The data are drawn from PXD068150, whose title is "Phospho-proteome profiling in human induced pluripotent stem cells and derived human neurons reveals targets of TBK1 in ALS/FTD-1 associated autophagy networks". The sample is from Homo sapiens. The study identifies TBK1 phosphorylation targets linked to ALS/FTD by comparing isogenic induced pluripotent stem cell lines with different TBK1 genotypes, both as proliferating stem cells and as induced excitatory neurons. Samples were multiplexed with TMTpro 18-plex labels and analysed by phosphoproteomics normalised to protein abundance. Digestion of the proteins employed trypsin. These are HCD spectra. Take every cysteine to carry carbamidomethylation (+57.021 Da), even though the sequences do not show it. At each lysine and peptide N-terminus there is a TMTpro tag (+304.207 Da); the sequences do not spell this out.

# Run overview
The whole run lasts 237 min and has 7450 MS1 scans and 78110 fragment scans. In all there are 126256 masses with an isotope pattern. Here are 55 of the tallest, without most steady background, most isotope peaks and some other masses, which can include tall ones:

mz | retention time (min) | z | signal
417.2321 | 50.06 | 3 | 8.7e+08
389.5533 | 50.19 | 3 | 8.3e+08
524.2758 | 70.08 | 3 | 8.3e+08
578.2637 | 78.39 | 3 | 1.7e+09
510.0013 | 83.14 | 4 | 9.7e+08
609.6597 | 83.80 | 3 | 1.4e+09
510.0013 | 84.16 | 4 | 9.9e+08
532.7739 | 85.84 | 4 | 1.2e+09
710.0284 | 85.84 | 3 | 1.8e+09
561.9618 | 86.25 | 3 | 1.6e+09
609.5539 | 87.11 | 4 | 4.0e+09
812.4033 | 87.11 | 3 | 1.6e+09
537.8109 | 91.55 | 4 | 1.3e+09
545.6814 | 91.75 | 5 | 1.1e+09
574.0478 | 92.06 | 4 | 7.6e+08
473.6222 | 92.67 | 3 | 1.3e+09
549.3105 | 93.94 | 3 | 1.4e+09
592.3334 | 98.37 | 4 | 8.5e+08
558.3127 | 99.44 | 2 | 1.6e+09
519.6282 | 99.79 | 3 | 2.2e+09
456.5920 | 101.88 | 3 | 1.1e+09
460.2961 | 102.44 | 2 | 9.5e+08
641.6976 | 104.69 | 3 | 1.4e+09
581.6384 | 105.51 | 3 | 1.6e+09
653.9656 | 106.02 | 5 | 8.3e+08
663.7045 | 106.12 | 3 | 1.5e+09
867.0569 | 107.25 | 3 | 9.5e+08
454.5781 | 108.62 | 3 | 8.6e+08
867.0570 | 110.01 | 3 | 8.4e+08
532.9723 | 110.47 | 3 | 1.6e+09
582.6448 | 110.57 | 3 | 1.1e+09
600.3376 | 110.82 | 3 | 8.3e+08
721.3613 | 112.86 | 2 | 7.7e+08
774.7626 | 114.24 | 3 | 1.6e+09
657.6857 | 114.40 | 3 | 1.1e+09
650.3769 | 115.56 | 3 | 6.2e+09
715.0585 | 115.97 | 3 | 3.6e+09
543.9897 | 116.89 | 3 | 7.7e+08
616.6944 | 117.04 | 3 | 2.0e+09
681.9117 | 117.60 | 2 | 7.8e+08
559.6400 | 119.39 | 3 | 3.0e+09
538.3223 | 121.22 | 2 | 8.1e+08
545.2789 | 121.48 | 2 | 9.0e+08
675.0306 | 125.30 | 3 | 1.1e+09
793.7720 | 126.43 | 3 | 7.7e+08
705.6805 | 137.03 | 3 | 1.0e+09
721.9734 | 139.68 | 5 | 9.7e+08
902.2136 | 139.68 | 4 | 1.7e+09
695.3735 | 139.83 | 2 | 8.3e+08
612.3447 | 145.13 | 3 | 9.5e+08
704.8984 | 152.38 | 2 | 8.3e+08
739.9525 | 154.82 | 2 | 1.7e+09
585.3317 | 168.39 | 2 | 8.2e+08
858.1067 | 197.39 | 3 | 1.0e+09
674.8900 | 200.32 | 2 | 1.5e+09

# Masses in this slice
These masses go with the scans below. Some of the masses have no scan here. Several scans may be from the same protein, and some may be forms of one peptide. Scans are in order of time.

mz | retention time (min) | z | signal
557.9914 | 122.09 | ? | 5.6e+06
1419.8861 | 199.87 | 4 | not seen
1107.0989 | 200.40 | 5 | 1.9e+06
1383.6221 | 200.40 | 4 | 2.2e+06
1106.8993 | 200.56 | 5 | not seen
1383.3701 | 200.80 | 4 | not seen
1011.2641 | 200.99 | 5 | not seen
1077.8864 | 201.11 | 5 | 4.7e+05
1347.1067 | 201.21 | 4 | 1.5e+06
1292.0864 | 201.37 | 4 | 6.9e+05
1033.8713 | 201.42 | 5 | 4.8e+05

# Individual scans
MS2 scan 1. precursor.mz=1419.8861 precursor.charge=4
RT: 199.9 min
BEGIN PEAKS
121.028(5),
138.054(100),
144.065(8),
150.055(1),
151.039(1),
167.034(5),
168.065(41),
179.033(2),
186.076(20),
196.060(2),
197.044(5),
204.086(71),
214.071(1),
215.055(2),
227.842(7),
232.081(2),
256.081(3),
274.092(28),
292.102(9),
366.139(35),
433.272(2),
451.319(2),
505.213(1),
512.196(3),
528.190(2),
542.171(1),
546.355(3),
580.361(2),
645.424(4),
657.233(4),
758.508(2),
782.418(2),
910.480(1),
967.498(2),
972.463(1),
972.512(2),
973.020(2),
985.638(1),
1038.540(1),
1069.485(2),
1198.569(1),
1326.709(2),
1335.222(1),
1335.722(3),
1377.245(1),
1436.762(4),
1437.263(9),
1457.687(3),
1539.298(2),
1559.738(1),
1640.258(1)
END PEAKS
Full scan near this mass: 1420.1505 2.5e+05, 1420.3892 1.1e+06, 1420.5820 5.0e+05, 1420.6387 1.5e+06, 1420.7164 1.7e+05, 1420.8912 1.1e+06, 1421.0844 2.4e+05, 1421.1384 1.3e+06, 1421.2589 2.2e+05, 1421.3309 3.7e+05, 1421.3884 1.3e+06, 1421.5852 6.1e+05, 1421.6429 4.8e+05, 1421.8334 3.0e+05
Proposed sequence: QLVLN(+3007.06)LTGNTLCAGGASDEK, probability 0.90
From: Podocalyxin (PODXL, O00592)
Interpreted peaks: HexNAc fragment = 138.05, HexNAc fragment = 144.07, HexNAc-2H2O = 168.07, HexNAc-H2O = 186.08, HexNAc = 204.09, NeuAc-H2O = 274.09, NeuAc = 292.10, HexHexNAc = 366.14, b1 = 433.27, y1 = 451.32, HexHexNAcFuc = 512.20, Hex2HexNAc = 528.19, b2 = 546.36, y2 = 580.36, b3 = 645.42, HexHexNAcNeuAc = 657.23, b4 = 758.51, y4 = 782.42, y6 = 910.48, y7 = 967.50, b6 = 985.64, y8 = 1038.54, y9 = 1198.57, Y0²⁺ = 1335.22, Y0²⁺ M+1 = 1335.72, Y1²⁺ = 1436.76, Y1²⁺ M+1 = 1437.26

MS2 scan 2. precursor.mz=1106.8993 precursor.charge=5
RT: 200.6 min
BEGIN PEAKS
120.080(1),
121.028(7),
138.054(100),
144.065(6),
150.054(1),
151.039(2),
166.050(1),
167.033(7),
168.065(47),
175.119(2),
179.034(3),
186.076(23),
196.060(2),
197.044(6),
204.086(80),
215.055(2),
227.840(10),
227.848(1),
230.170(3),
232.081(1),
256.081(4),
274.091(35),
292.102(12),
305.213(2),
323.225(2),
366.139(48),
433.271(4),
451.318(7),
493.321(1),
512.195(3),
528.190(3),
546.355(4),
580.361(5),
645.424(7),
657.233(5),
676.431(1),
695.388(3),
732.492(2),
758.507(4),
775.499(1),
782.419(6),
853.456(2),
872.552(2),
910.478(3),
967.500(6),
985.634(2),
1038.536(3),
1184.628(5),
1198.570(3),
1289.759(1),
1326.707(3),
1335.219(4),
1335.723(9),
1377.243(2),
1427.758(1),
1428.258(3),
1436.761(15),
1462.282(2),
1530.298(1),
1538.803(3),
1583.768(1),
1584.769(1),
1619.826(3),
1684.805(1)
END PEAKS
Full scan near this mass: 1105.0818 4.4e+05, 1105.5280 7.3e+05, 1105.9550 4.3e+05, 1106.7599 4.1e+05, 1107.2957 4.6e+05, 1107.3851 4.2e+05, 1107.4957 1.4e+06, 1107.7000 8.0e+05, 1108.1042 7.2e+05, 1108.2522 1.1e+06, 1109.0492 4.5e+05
Proposed sequence: QLVLNLTGNTLCAGGASDEK, glycosylated (about 2861 Da of glycan, composition uncertain), probability 0.90
From: Podocalyxin (PODXL, O00592)
Interpreted peaks: HexNAc fragment = 138.05, HexNAc fragment = 144.07, HexNAc-2H2O = 168.07, HexNAc-H2O = 186.08, HexNAc = 204.09, NeuAc-H2O = 274.09, NeuAc = 292.10, intact tag = 305.21, HexHexNAc = 366.14, b1 = 433.27, y1 = 451.32, Hex2HexNAc = 528.19, b2 = 546.36, y2 = 580.36, b3 = 645.42, HexHexNAcNeuAc = 657.23, y3 = 695.39, b4 = 758.51, y4 = 782.42, y5 = 853.46, b5 = 872.55, y6 = 910.48, y7 = 967.50, b6 = 985.63, y8 = 1038.54, y9 = 1198.57, Y0²⁺ = 1335.22, Y0²⁺ M+1 = 1335.72, Y1²⁺ = 1436.76, y13 = 1583.77, y13 M+1 = 1584.77, y14 = 1684.81

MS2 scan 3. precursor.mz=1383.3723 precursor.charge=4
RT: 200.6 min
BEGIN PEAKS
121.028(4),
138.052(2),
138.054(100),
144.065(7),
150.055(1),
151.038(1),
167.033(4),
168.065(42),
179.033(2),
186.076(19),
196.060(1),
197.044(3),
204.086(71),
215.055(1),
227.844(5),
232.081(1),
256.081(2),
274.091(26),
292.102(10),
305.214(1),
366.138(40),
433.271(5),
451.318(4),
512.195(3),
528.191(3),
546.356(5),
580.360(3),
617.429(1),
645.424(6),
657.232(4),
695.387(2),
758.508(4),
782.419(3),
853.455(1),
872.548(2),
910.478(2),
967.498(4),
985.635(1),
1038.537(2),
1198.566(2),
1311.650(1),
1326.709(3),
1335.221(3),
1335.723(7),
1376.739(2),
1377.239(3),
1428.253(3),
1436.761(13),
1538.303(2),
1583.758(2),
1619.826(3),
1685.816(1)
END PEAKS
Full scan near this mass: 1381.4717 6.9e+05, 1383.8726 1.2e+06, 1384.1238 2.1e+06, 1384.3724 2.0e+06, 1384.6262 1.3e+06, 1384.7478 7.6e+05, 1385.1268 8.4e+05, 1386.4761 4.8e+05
Proposed sequence: QLVLNLTGNTLCAGGASDEK carrying about 2861 Da of N-glycan of unsettled composition, probability 0.90
From: Podocalyxin (PODXL, O00592)
Interpreted peaks: HexNAc fragment = 138.05, HexNAc fragment = 144.07, HexNAc-2H2O = 168.07, HexNAc-H2O = 186.08, HexNAc = 204.09, NeuAc-H2O = 274.09, NeuAc = 292.10, intact tag = 305.21, HexHexNAc = 366.14, b1 = 433.27, y1 = 451.32, Hex2HexNAc = 528.19, b2 = 546.36, y2 = 580.36, a3 = 617.43, b3 = 645.42, HexHexNAcNeuAc = 657.23, y3 = 695.39, b4 = 758.51, y4 = 782.42, y5 = 853.46, b5 = 872.55, y6 = 910.48, y7 = 967.50, b6 = 985.64, y8 = 1038.54, y9 = 1198.57, y10 = 1311.65, Y0²⁺ = 1335.22, Y0²⁺ M+1 = 1335.72, Y1²⁺ = 1436.76, Y2²⁺ = 1538.30, y13 = 1583.76

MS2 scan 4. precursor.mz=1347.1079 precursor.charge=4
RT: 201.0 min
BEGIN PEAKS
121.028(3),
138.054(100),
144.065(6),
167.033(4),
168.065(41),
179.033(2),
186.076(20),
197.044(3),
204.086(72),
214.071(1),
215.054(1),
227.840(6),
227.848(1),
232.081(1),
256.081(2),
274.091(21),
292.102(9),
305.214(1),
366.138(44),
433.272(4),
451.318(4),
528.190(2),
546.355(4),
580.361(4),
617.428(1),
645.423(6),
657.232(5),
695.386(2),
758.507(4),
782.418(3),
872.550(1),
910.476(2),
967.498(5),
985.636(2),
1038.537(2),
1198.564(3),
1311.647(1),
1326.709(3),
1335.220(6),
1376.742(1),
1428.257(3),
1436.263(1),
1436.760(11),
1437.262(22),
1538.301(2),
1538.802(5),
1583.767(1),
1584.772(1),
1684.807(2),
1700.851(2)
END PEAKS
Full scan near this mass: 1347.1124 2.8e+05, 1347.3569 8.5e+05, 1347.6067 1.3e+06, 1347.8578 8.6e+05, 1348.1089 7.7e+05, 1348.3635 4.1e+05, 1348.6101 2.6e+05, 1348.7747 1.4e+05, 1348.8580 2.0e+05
Proposed sequence: QLVLNLTGNTLCAGGASDEK plus an N-glycan near 2716 Da; its composition is open, probability 0.90
From: Podocalyxin (PODXL, O00592)
Interpreted peaks: HexNAc fragment = 138.05, HexNAc fragment = 144.07, HexNAc-2H2O = 168.07, HexNAc-H2O = 186.08, HexNAc = 204.09, NeuAc-H2O = 274.09, NeuAc = 292.10, intact tag = 305.21, HexHexNAc = 366.14, b1 = 433.27, y1 = 451.32, Hex2HexNAc = 528.19, b2 = 546.36, y2 = 580.36, a3 = 617.43, b3 = 645.42, HexHexNAcNeuAc = 657.23, y3 = 695.39, b4 = 758.51, y4 = 782.42, b5 = 872.55, y6 = 910.48, y7 = 967.50, b6 = 985.64, y8 = 1038.54, y9 = 1198.56, y10 = 1311.65, Y0²⁺ = 1335.22, Y1²⁺ = 1436.76, Y1²⁺ M+1 = 1437.26, Y2²⁺ = 1538.30, Y2²⁺ M+1 = 1538.80, y13 = 1583.77, y13 M+1 = 1584.77, y14 = 1684.81

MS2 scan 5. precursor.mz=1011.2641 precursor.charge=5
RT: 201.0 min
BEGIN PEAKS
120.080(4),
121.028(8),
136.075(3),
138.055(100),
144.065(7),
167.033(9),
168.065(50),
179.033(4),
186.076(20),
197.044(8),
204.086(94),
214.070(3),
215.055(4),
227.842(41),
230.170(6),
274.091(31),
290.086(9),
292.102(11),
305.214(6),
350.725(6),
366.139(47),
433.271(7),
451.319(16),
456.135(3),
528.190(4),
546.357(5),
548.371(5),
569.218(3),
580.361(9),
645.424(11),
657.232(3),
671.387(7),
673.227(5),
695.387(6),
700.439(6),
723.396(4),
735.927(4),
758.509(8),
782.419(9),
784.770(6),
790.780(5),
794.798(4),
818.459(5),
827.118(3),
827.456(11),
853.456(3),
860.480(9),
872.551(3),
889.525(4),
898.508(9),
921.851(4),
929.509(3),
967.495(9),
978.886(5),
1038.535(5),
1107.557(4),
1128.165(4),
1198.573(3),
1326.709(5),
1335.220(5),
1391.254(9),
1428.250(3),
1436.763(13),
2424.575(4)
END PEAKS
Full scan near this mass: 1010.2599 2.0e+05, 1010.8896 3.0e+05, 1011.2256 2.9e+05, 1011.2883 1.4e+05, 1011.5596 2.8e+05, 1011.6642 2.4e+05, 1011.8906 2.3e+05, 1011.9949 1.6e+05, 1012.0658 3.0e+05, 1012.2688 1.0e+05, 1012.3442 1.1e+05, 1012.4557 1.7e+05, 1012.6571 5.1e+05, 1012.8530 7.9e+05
Proposed sequence: QLVLN(+2382.82)LTGNTLCAGGASDEK, probability 0.90
From: Podocalyxin (PODXL, O00592)
Interpreted peaks: HexNAc fragment = 138.06, HexNAc fragment = 144.07, HexNAc-2H2O = 168.07, HexNAc-H2O = 186.08, HexNAc = 204.09, NeuAc-H2O = 274.09, NeuGc-H2O = 290.09, NeuAc = 292.10, intact tag = 305.21, HexHexNAc = 366.14, b1 = 433.27, y1 = 451.32, Hex2HexNAc = 528.19, b2 = 546.36, y2 = 580.36, b3 = 645.42, HexHexNAcNeuAc = 657.23, y3 = 695.39, b4 = 758.51, y4 = 782.42, y5 = 853.46, b5 = 872.55, y7 = 967.50, y8 = 1038.54, y9 = 1198.57, Y0²⁺ = 1335.22, Y1²⁺ = 1436.76

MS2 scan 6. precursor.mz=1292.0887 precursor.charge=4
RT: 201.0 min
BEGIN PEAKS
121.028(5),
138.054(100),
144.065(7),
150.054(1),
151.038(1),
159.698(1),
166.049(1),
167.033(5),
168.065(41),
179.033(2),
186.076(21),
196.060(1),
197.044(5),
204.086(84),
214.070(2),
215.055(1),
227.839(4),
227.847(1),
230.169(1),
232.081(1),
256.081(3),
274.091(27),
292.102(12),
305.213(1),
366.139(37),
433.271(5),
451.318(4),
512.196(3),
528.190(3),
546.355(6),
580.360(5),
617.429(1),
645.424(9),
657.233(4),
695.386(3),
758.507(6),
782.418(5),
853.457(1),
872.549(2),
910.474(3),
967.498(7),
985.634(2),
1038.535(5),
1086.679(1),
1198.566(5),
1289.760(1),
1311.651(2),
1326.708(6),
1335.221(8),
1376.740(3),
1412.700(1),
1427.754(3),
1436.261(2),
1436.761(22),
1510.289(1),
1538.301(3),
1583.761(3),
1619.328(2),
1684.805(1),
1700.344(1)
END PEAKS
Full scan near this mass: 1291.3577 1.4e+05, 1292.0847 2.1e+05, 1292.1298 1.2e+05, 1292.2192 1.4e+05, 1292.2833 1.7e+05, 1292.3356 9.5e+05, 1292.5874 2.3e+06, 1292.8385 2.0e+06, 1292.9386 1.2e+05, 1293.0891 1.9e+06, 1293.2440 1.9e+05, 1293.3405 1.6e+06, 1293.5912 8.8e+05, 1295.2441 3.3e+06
Proposed sequence: QLVLNLTGNTLCAGGASDEK with an N-glycan of about 2496 Da, composition not settled, probability 0.90
From: Podocalyxin (PODXL, O00592)
Interpreted peaks: HexNAc fragment = 138.05, HexNAc fragment = 144.07, HexNAc-2H2O = 168.07, HexNAc-H2O = 186.08, HexNAc = 204.09, NeuAc-H2O = 274.09, NeuAc = 292.10, intact tag = 305.21, HexHexNAc = 366.14, b1 = 433.27, y1 = 451.32, Hex2HexNAc = 528.19, b2 = 546.36, y2 = 580.36, a3 = 617.43, b3 = 645.42, HexHexNAcNeuAc = 657.23, y3 = 695.39, b4 = 758.51, y4 = 782.42, y5 = 853.46, b5 = 872.55, y6 = 910.47, y7 = 967.50, b6 = 985.63, y8 = 1038.54, b7 = 1086.68, y9 = 1198.57, y10 = 1311.65, Y0²⁺ = 1335.22, y11 = 1412.70, Y1²⁺ = 1436.76, Y2²⁺ = 1538.30, y13 = 1583.76, Y3²⁺ = 1619.33, y14 = 1684.81, Y4²⁺ = 1700.34

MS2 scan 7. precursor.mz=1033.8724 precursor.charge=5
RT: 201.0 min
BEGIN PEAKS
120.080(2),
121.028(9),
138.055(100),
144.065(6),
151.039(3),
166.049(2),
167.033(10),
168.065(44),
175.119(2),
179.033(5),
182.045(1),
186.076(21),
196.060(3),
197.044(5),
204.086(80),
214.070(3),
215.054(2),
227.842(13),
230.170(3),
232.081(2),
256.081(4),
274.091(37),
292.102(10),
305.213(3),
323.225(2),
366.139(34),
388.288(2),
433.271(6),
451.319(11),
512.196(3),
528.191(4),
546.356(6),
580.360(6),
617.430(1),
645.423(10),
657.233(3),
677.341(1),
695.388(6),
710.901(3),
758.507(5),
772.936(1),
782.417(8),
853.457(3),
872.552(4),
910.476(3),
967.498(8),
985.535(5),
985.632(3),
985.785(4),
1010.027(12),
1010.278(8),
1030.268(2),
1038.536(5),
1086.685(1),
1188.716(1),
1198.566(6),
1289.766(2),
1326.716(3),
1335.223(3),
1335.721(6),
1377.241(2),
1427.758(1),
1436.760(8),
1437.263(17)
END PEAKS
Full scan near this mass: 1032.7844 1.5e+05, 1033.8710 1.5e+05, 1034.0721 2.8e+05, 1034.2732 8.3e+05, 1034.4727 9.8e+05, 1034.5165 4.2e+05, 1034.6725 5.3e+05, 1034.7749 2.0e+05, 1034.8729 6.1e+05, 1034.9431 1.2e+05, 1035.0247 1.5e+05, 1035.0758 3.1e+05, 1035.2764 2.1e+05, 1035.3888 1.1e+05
Proposed sequence: QLVLNLTGNTLCAGGASDEK plus an N-glycan near 2496 Da; its composition is open, probability 0.90
From: Podocalyxin (PODXL, O00592)
Interpreted peaks: HexNAc fragment = 138.06, HexNAc fragment = 144.07, HexNAc-2H2O = 168.07, HexNAc-H2O = 186.08, HexNAc = 204.09, NeuAc-H2O = 274.09, NeuAc = 292.10, intact tag = 305.21, HexHexNAc = 366.14, b1 = 433.27, y1 = 451.32, Hex2HexNAc = 528.19, b2 = 546.36, y2 = 580.36, a3 = 617.43, b3 = 645.42, HexHexNAcNeuAc = 657.23, y3 = 695.39, b4 = 758.51, y4 = 782.42, y5 = 853.46, b5 = 872.55, y6 = 910.48, y7 = 967.50, b6 = 985.63, y8 = 1038.54, b7 = 1086.69, y9 = 1198.57, Y0²⁺ = 1335.22, Y0²⁺ M+1 = 1335.72, Y1²⁺ = 1436.76, Y1²⁺ M+1 = 1437.26

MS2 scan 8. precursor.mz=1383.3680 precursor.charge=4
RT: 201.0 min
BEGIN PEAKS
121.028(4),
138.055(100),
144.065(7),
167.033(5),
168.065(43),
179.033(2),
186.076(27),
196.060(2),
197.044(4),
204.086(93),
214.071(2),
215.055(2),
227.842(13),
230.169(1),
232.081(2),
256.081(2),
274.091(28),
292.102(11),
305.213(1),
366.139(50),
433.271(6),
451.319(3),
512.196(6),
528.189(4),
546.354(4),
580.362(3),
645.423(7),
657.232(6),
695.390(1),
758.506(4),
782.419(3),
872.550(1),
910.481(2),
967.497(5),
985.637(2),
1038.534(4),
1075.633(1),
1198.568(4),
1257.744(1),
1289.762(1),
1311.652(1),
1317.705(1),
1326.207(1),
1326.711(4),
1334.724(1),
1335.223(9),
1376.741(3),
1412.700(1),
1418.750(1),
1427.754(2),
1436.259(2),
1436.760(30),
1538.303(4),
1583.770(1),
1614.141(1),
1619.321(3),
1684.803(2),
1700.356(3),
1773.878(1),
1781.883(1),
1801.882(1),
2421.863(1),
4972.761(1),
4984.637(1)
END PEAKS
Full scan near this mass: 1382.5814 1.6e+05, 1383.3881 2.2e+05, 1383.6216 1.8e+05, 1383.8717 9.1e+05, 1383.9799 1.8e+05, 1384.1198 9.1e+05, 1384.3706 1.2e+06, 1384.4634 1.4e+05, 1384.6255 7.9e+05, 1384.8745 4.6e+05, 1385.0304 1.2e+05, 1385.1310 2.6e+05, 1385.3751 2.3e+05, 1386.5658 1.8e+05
Proposed sequence: QLVLNLTGNTLCAGGASDEK carrying about 2861 Da of N-glycan of unsettled composition, probability 0.90
From: Podocalyxin (PODXL, O00592)
Interpreted peaks: HexNAc fragment = 138.06, HexNAc fragment = 144.07, HexNAc-2H2O = 168.07, HexNAc-H2O = 186.08, HexNAc = 204.09, NeuAc-H2O = 274.09, NeuAc = 292.10, intact tag = 305.21, HexHexNAc = 366.14, b1 = 433.27, y1 = 451.32, Hex2HexNAc = 528.19, b2 = 546.35, y2 = 580.36, b3 = 645.42, HexHexNAcNeuAc = 657.23, y3 = 695.39, b4 = 758.51, y4 = 782.42, b5 = 872.55, y6 = 910.48, y7 = 967.50, b6 = 985.64, y8 = 1038.53, y9 = 1198.57, b9 = 1257.74, y10 = 1311.65, Y0²⁺ = 1335.22, y11 = 1412.70, Y1²⁺ = 1436.76, Y2²⁺ = 1538.30, y13 = 1583.77, Y3²⁺ = 1619.32, y14 = 1684.80, Y4²⁺ = 1700.36

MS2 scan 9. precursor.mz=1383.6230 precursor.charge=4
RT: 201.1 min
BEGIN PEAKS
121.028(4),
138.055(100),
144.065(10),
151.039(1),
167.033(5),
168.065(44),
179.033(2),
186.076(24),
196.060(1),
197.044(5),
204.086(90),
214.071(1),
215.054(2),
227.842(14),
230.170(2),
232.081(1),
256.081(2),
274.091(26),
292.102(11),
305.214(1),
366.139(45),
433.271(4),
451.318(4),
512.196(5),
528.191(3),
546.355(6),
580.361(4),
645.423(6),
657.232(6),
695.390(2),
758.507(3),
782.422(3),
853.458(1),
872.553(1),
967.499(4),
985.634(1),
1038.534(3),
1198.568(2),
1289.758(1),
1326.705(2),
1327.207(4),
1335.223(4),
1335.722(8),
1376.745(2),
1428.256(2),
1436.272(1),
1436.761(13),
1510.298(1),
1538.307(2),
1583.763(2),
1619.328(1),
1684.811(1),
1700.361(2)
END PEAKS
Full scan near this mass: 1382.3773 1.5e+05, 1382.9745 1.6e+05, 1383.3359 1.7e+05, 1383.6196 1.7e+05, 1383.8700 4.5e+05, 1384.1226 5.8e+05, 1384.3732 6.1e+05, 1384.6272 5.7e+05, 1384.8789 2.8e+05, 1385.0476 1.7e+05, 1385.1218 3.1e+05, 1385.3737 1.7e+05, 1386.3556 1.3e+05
Proposed sequence: QLVLNLTGNTLCAGGASDEK with an N-glycan of about 2862 Da, composition not settled, probability 0.90
From: Podocalyxin (PODXL, O00592)
Interpreted peaks: HexNAc fragment = 138.06, HexNAc fragment = 144.07, HexNAc-2H2O = 168.07, HexNAc-H2O = 186.08, HexNAc = 204.09, NeuAc-H2O = 274.09, NeuAc = 292.10, intact tag = 305.21, HexHexNAc = 366.14, b1 = 433.27, y1 = 451.32, HexHexNAcFuc = 512.20, Hex2HexNAc = 528.19, b2 = 546.36, y2 = 580.36, b3 = 645.42, HexHexNAcNeuAc = 657.23, y3 = 695.39, b4 = 758.51, y4 = 782.42, y5 = 853.46, b5 = 872.55, y7 = 967.50, b6 = 985.63, y8 = 1038.53, y9 = 1198.57, Y0²⁺ = 1335.22, Y0²⁺ M+1 = 1335.72, Y1²⁺ = 1436.76, Y2²⁺ = 1538.31, y13 = 1583.76, Y3²⁺ = 1619.33, y14 = 1684.81, Y4²⁺ = 1700.36

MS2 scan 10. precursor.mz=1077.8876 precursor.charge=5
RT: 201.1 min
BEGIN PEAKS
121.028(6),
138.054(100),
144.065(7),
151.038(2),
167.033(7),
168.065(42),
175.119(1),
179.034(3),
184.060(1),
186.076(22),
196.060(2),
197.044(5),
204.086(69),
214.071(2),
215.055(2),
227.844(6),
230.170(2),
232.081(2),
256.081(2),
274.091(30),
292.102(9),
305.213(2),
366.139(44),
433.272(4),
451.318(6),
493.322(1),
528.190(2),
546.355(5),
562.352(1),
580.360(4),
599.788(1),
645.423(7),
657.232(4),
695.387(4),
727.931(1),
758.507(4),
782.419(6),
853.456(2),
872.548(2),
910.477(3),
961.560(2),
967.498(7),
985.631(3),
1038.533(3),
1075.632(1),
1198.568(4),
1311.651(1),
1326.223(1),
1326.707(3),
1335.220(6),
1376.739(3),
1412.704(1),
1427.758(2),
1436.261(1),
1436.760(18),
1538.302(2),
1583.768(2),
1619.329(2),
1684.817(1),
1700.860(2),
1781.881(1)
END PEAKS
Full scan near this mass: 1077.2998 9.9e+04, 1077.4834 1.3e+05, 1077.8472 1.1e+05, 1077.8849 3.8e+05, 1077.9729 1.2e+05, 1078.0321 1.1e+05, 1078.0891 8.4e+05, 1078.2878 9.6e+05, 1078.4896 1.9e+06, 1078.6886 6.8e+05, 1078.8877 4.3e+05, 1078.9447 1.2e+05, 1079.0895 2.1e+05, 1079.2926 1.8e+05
Proposed sequence: QLVLNLTGNTLCAGGASDEK carrying about 2716 Da of N-glycan of unsettled composition, probability 0.90
From: Podocalyxin (PODXL, O00592)
Interpreted peaks: HexNAc fragment = 138.05, HexNAc fragment = 144.07, HexNAc-2H2O = 168.07, HexNAc-H2O = 186.08, HexNAc = 204.09, NeuAc-H2O = 274.09, NeuAc = 292.10, intact tag = 305.21, HexHexNAc = 366.14, b1 = 433.27, y1 = 451.32, Hex2HexNAc = 528.19, b2 = 546.36, y2-H2O = 562.35, y2 = 580.36, y9²⁺ = 599.79, b3 = 645.42, HexHexNAcNeuAc = 657.23, y3 = 695.39, b4 = 758.51, y4 = 782.42, y5 = 853.46, b5 = 872.55, y6 = 910.48, y7 = 967.50, b6 = 985.63, y8 = 1038.53, y9 = 1198.57, y10 = 1311.65, Y0²⁺ = 1335.22, y11 = 1412.70, Y1²⁺ = 1436.76, Y2²⁺ = 1538.30, y13 = 1583.77, Y3²⁺ = 1619.33, y14 = 1684.82

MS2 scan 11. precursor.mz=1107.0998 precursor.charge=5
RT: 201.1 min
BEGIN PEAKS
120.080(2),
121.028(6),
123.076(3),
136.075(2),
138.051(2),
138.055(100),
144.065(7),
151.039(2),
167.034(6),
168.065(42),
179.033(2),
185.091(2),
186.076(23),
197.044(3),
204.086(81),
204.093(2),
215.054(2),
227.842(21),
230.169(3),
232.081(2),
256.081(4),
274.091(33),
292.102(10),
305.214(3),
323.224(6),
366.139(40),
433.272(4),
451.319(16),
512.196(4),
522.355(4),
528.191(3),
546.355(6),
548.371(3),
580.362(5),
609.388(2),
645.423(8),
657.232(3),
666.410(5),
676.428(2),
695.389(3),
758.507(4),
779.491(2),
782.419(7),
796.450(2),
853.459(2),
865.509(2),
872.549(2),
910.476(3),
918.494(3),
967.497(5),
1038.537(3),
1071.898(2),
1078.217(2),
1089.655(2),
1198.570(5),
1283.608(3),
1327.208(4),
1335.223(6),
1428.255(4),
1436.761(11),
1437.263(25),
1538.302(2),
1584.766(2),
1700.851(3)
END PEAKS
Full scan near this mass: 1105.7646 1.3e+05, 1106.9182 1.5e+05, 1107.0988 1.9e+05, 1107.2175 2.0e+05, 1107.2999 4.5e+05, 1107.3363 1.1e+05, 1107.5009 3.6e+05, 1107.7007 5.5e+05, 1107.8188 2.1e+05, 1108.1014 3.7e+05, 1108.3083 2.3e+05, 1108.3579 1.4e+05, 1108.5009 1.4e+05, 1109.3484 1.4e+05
Proposed sequence: QLVLNLTGNTLCAGGASDEK with an N-glycan of about 2862 Da, composition not settled, probability 0.90
From: Podocalyxin (PODXL, O00592)
Interpreted peaks: HexNAc fragment = 138.06, HexNAc fragment = 144.07, HexNAc-2H2O = 168.07, HexNAc-H2O = 186.08, HexNAc = 204.09, NeuAc-H2O = 274.09, NeuAc = 292.10, intact tag = 305.21, HexHexNAc = 366.14, b1 = 433.27, y1 = 451.32, HexHexNAcFuc = 512.20, Hex2HexNAc = 528.19, b2 = 546.36, y2 = 580.36, b3 = 645.42, HexHexNAcNeuAc = 657.23, y3 = 695.39, b4 = 758.51, y4 = 782.42, y5 = 853.46, b5 = 872.55, y6 = 910.48, y7 = 967.50, y8 = 1038.54, y9 = 1198.57, Y0²⁺ = 1335.22, Y1²⁺ = 1436.76, Y1²⁺ M+1 = 1437.26, Y2²⁺ = 1538.30

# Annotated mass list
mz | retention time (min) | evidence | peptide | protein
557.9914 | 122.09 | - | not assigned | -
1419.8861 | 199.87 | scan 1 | QLVLN(+3007.06)LTGNTLCAGGASDEK | PODXL
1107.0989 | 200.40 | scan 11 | QLVLNLTGNTLCAGGASDEK with an N-glycan of about 2862 Da, composition not settled | PODXL
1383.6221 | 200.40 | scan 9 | QLVLNLTGNTLCAGGASDEK plus an N-glycan near 2862 Da; its composition is open | PODXL
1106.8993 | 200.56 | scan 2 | QLVLNLTGNTLCAGGASDEK, glycosylated (about 2861 Da of glycan, composition uncertain) | PODXL
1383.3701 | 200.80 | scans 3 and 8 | QLVLNLTGNTLCAGGASDEK, glycosylated (about 2861 Da of glycan, composition uncertain) | PODXL
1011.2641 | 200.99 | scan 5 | QLVLN(+2382.82)LTGNTLCAGGASDEK | PODXL
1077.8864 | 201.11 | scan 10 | QLVLNLTGNTLCAGGASDEK plus an N-glycan near 2716 Da; its composition is open | PODXL
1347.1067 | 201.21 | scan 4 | QLVLNLTGNTLCAGGASDEK, glycosylated (about 2716 Da of glycan, composition uncertain) | PODXL
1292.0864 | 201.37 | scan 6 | QLVLNLTGNTLCAGGASDEK with an N-glycan of about 2496 Da, composition not settled | PODXL
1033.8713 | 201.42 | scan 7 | QLVLNLTGNTLCAGGASDEK, glycosylated (about 2496 Da of glycan, composition uncertain) | PODXL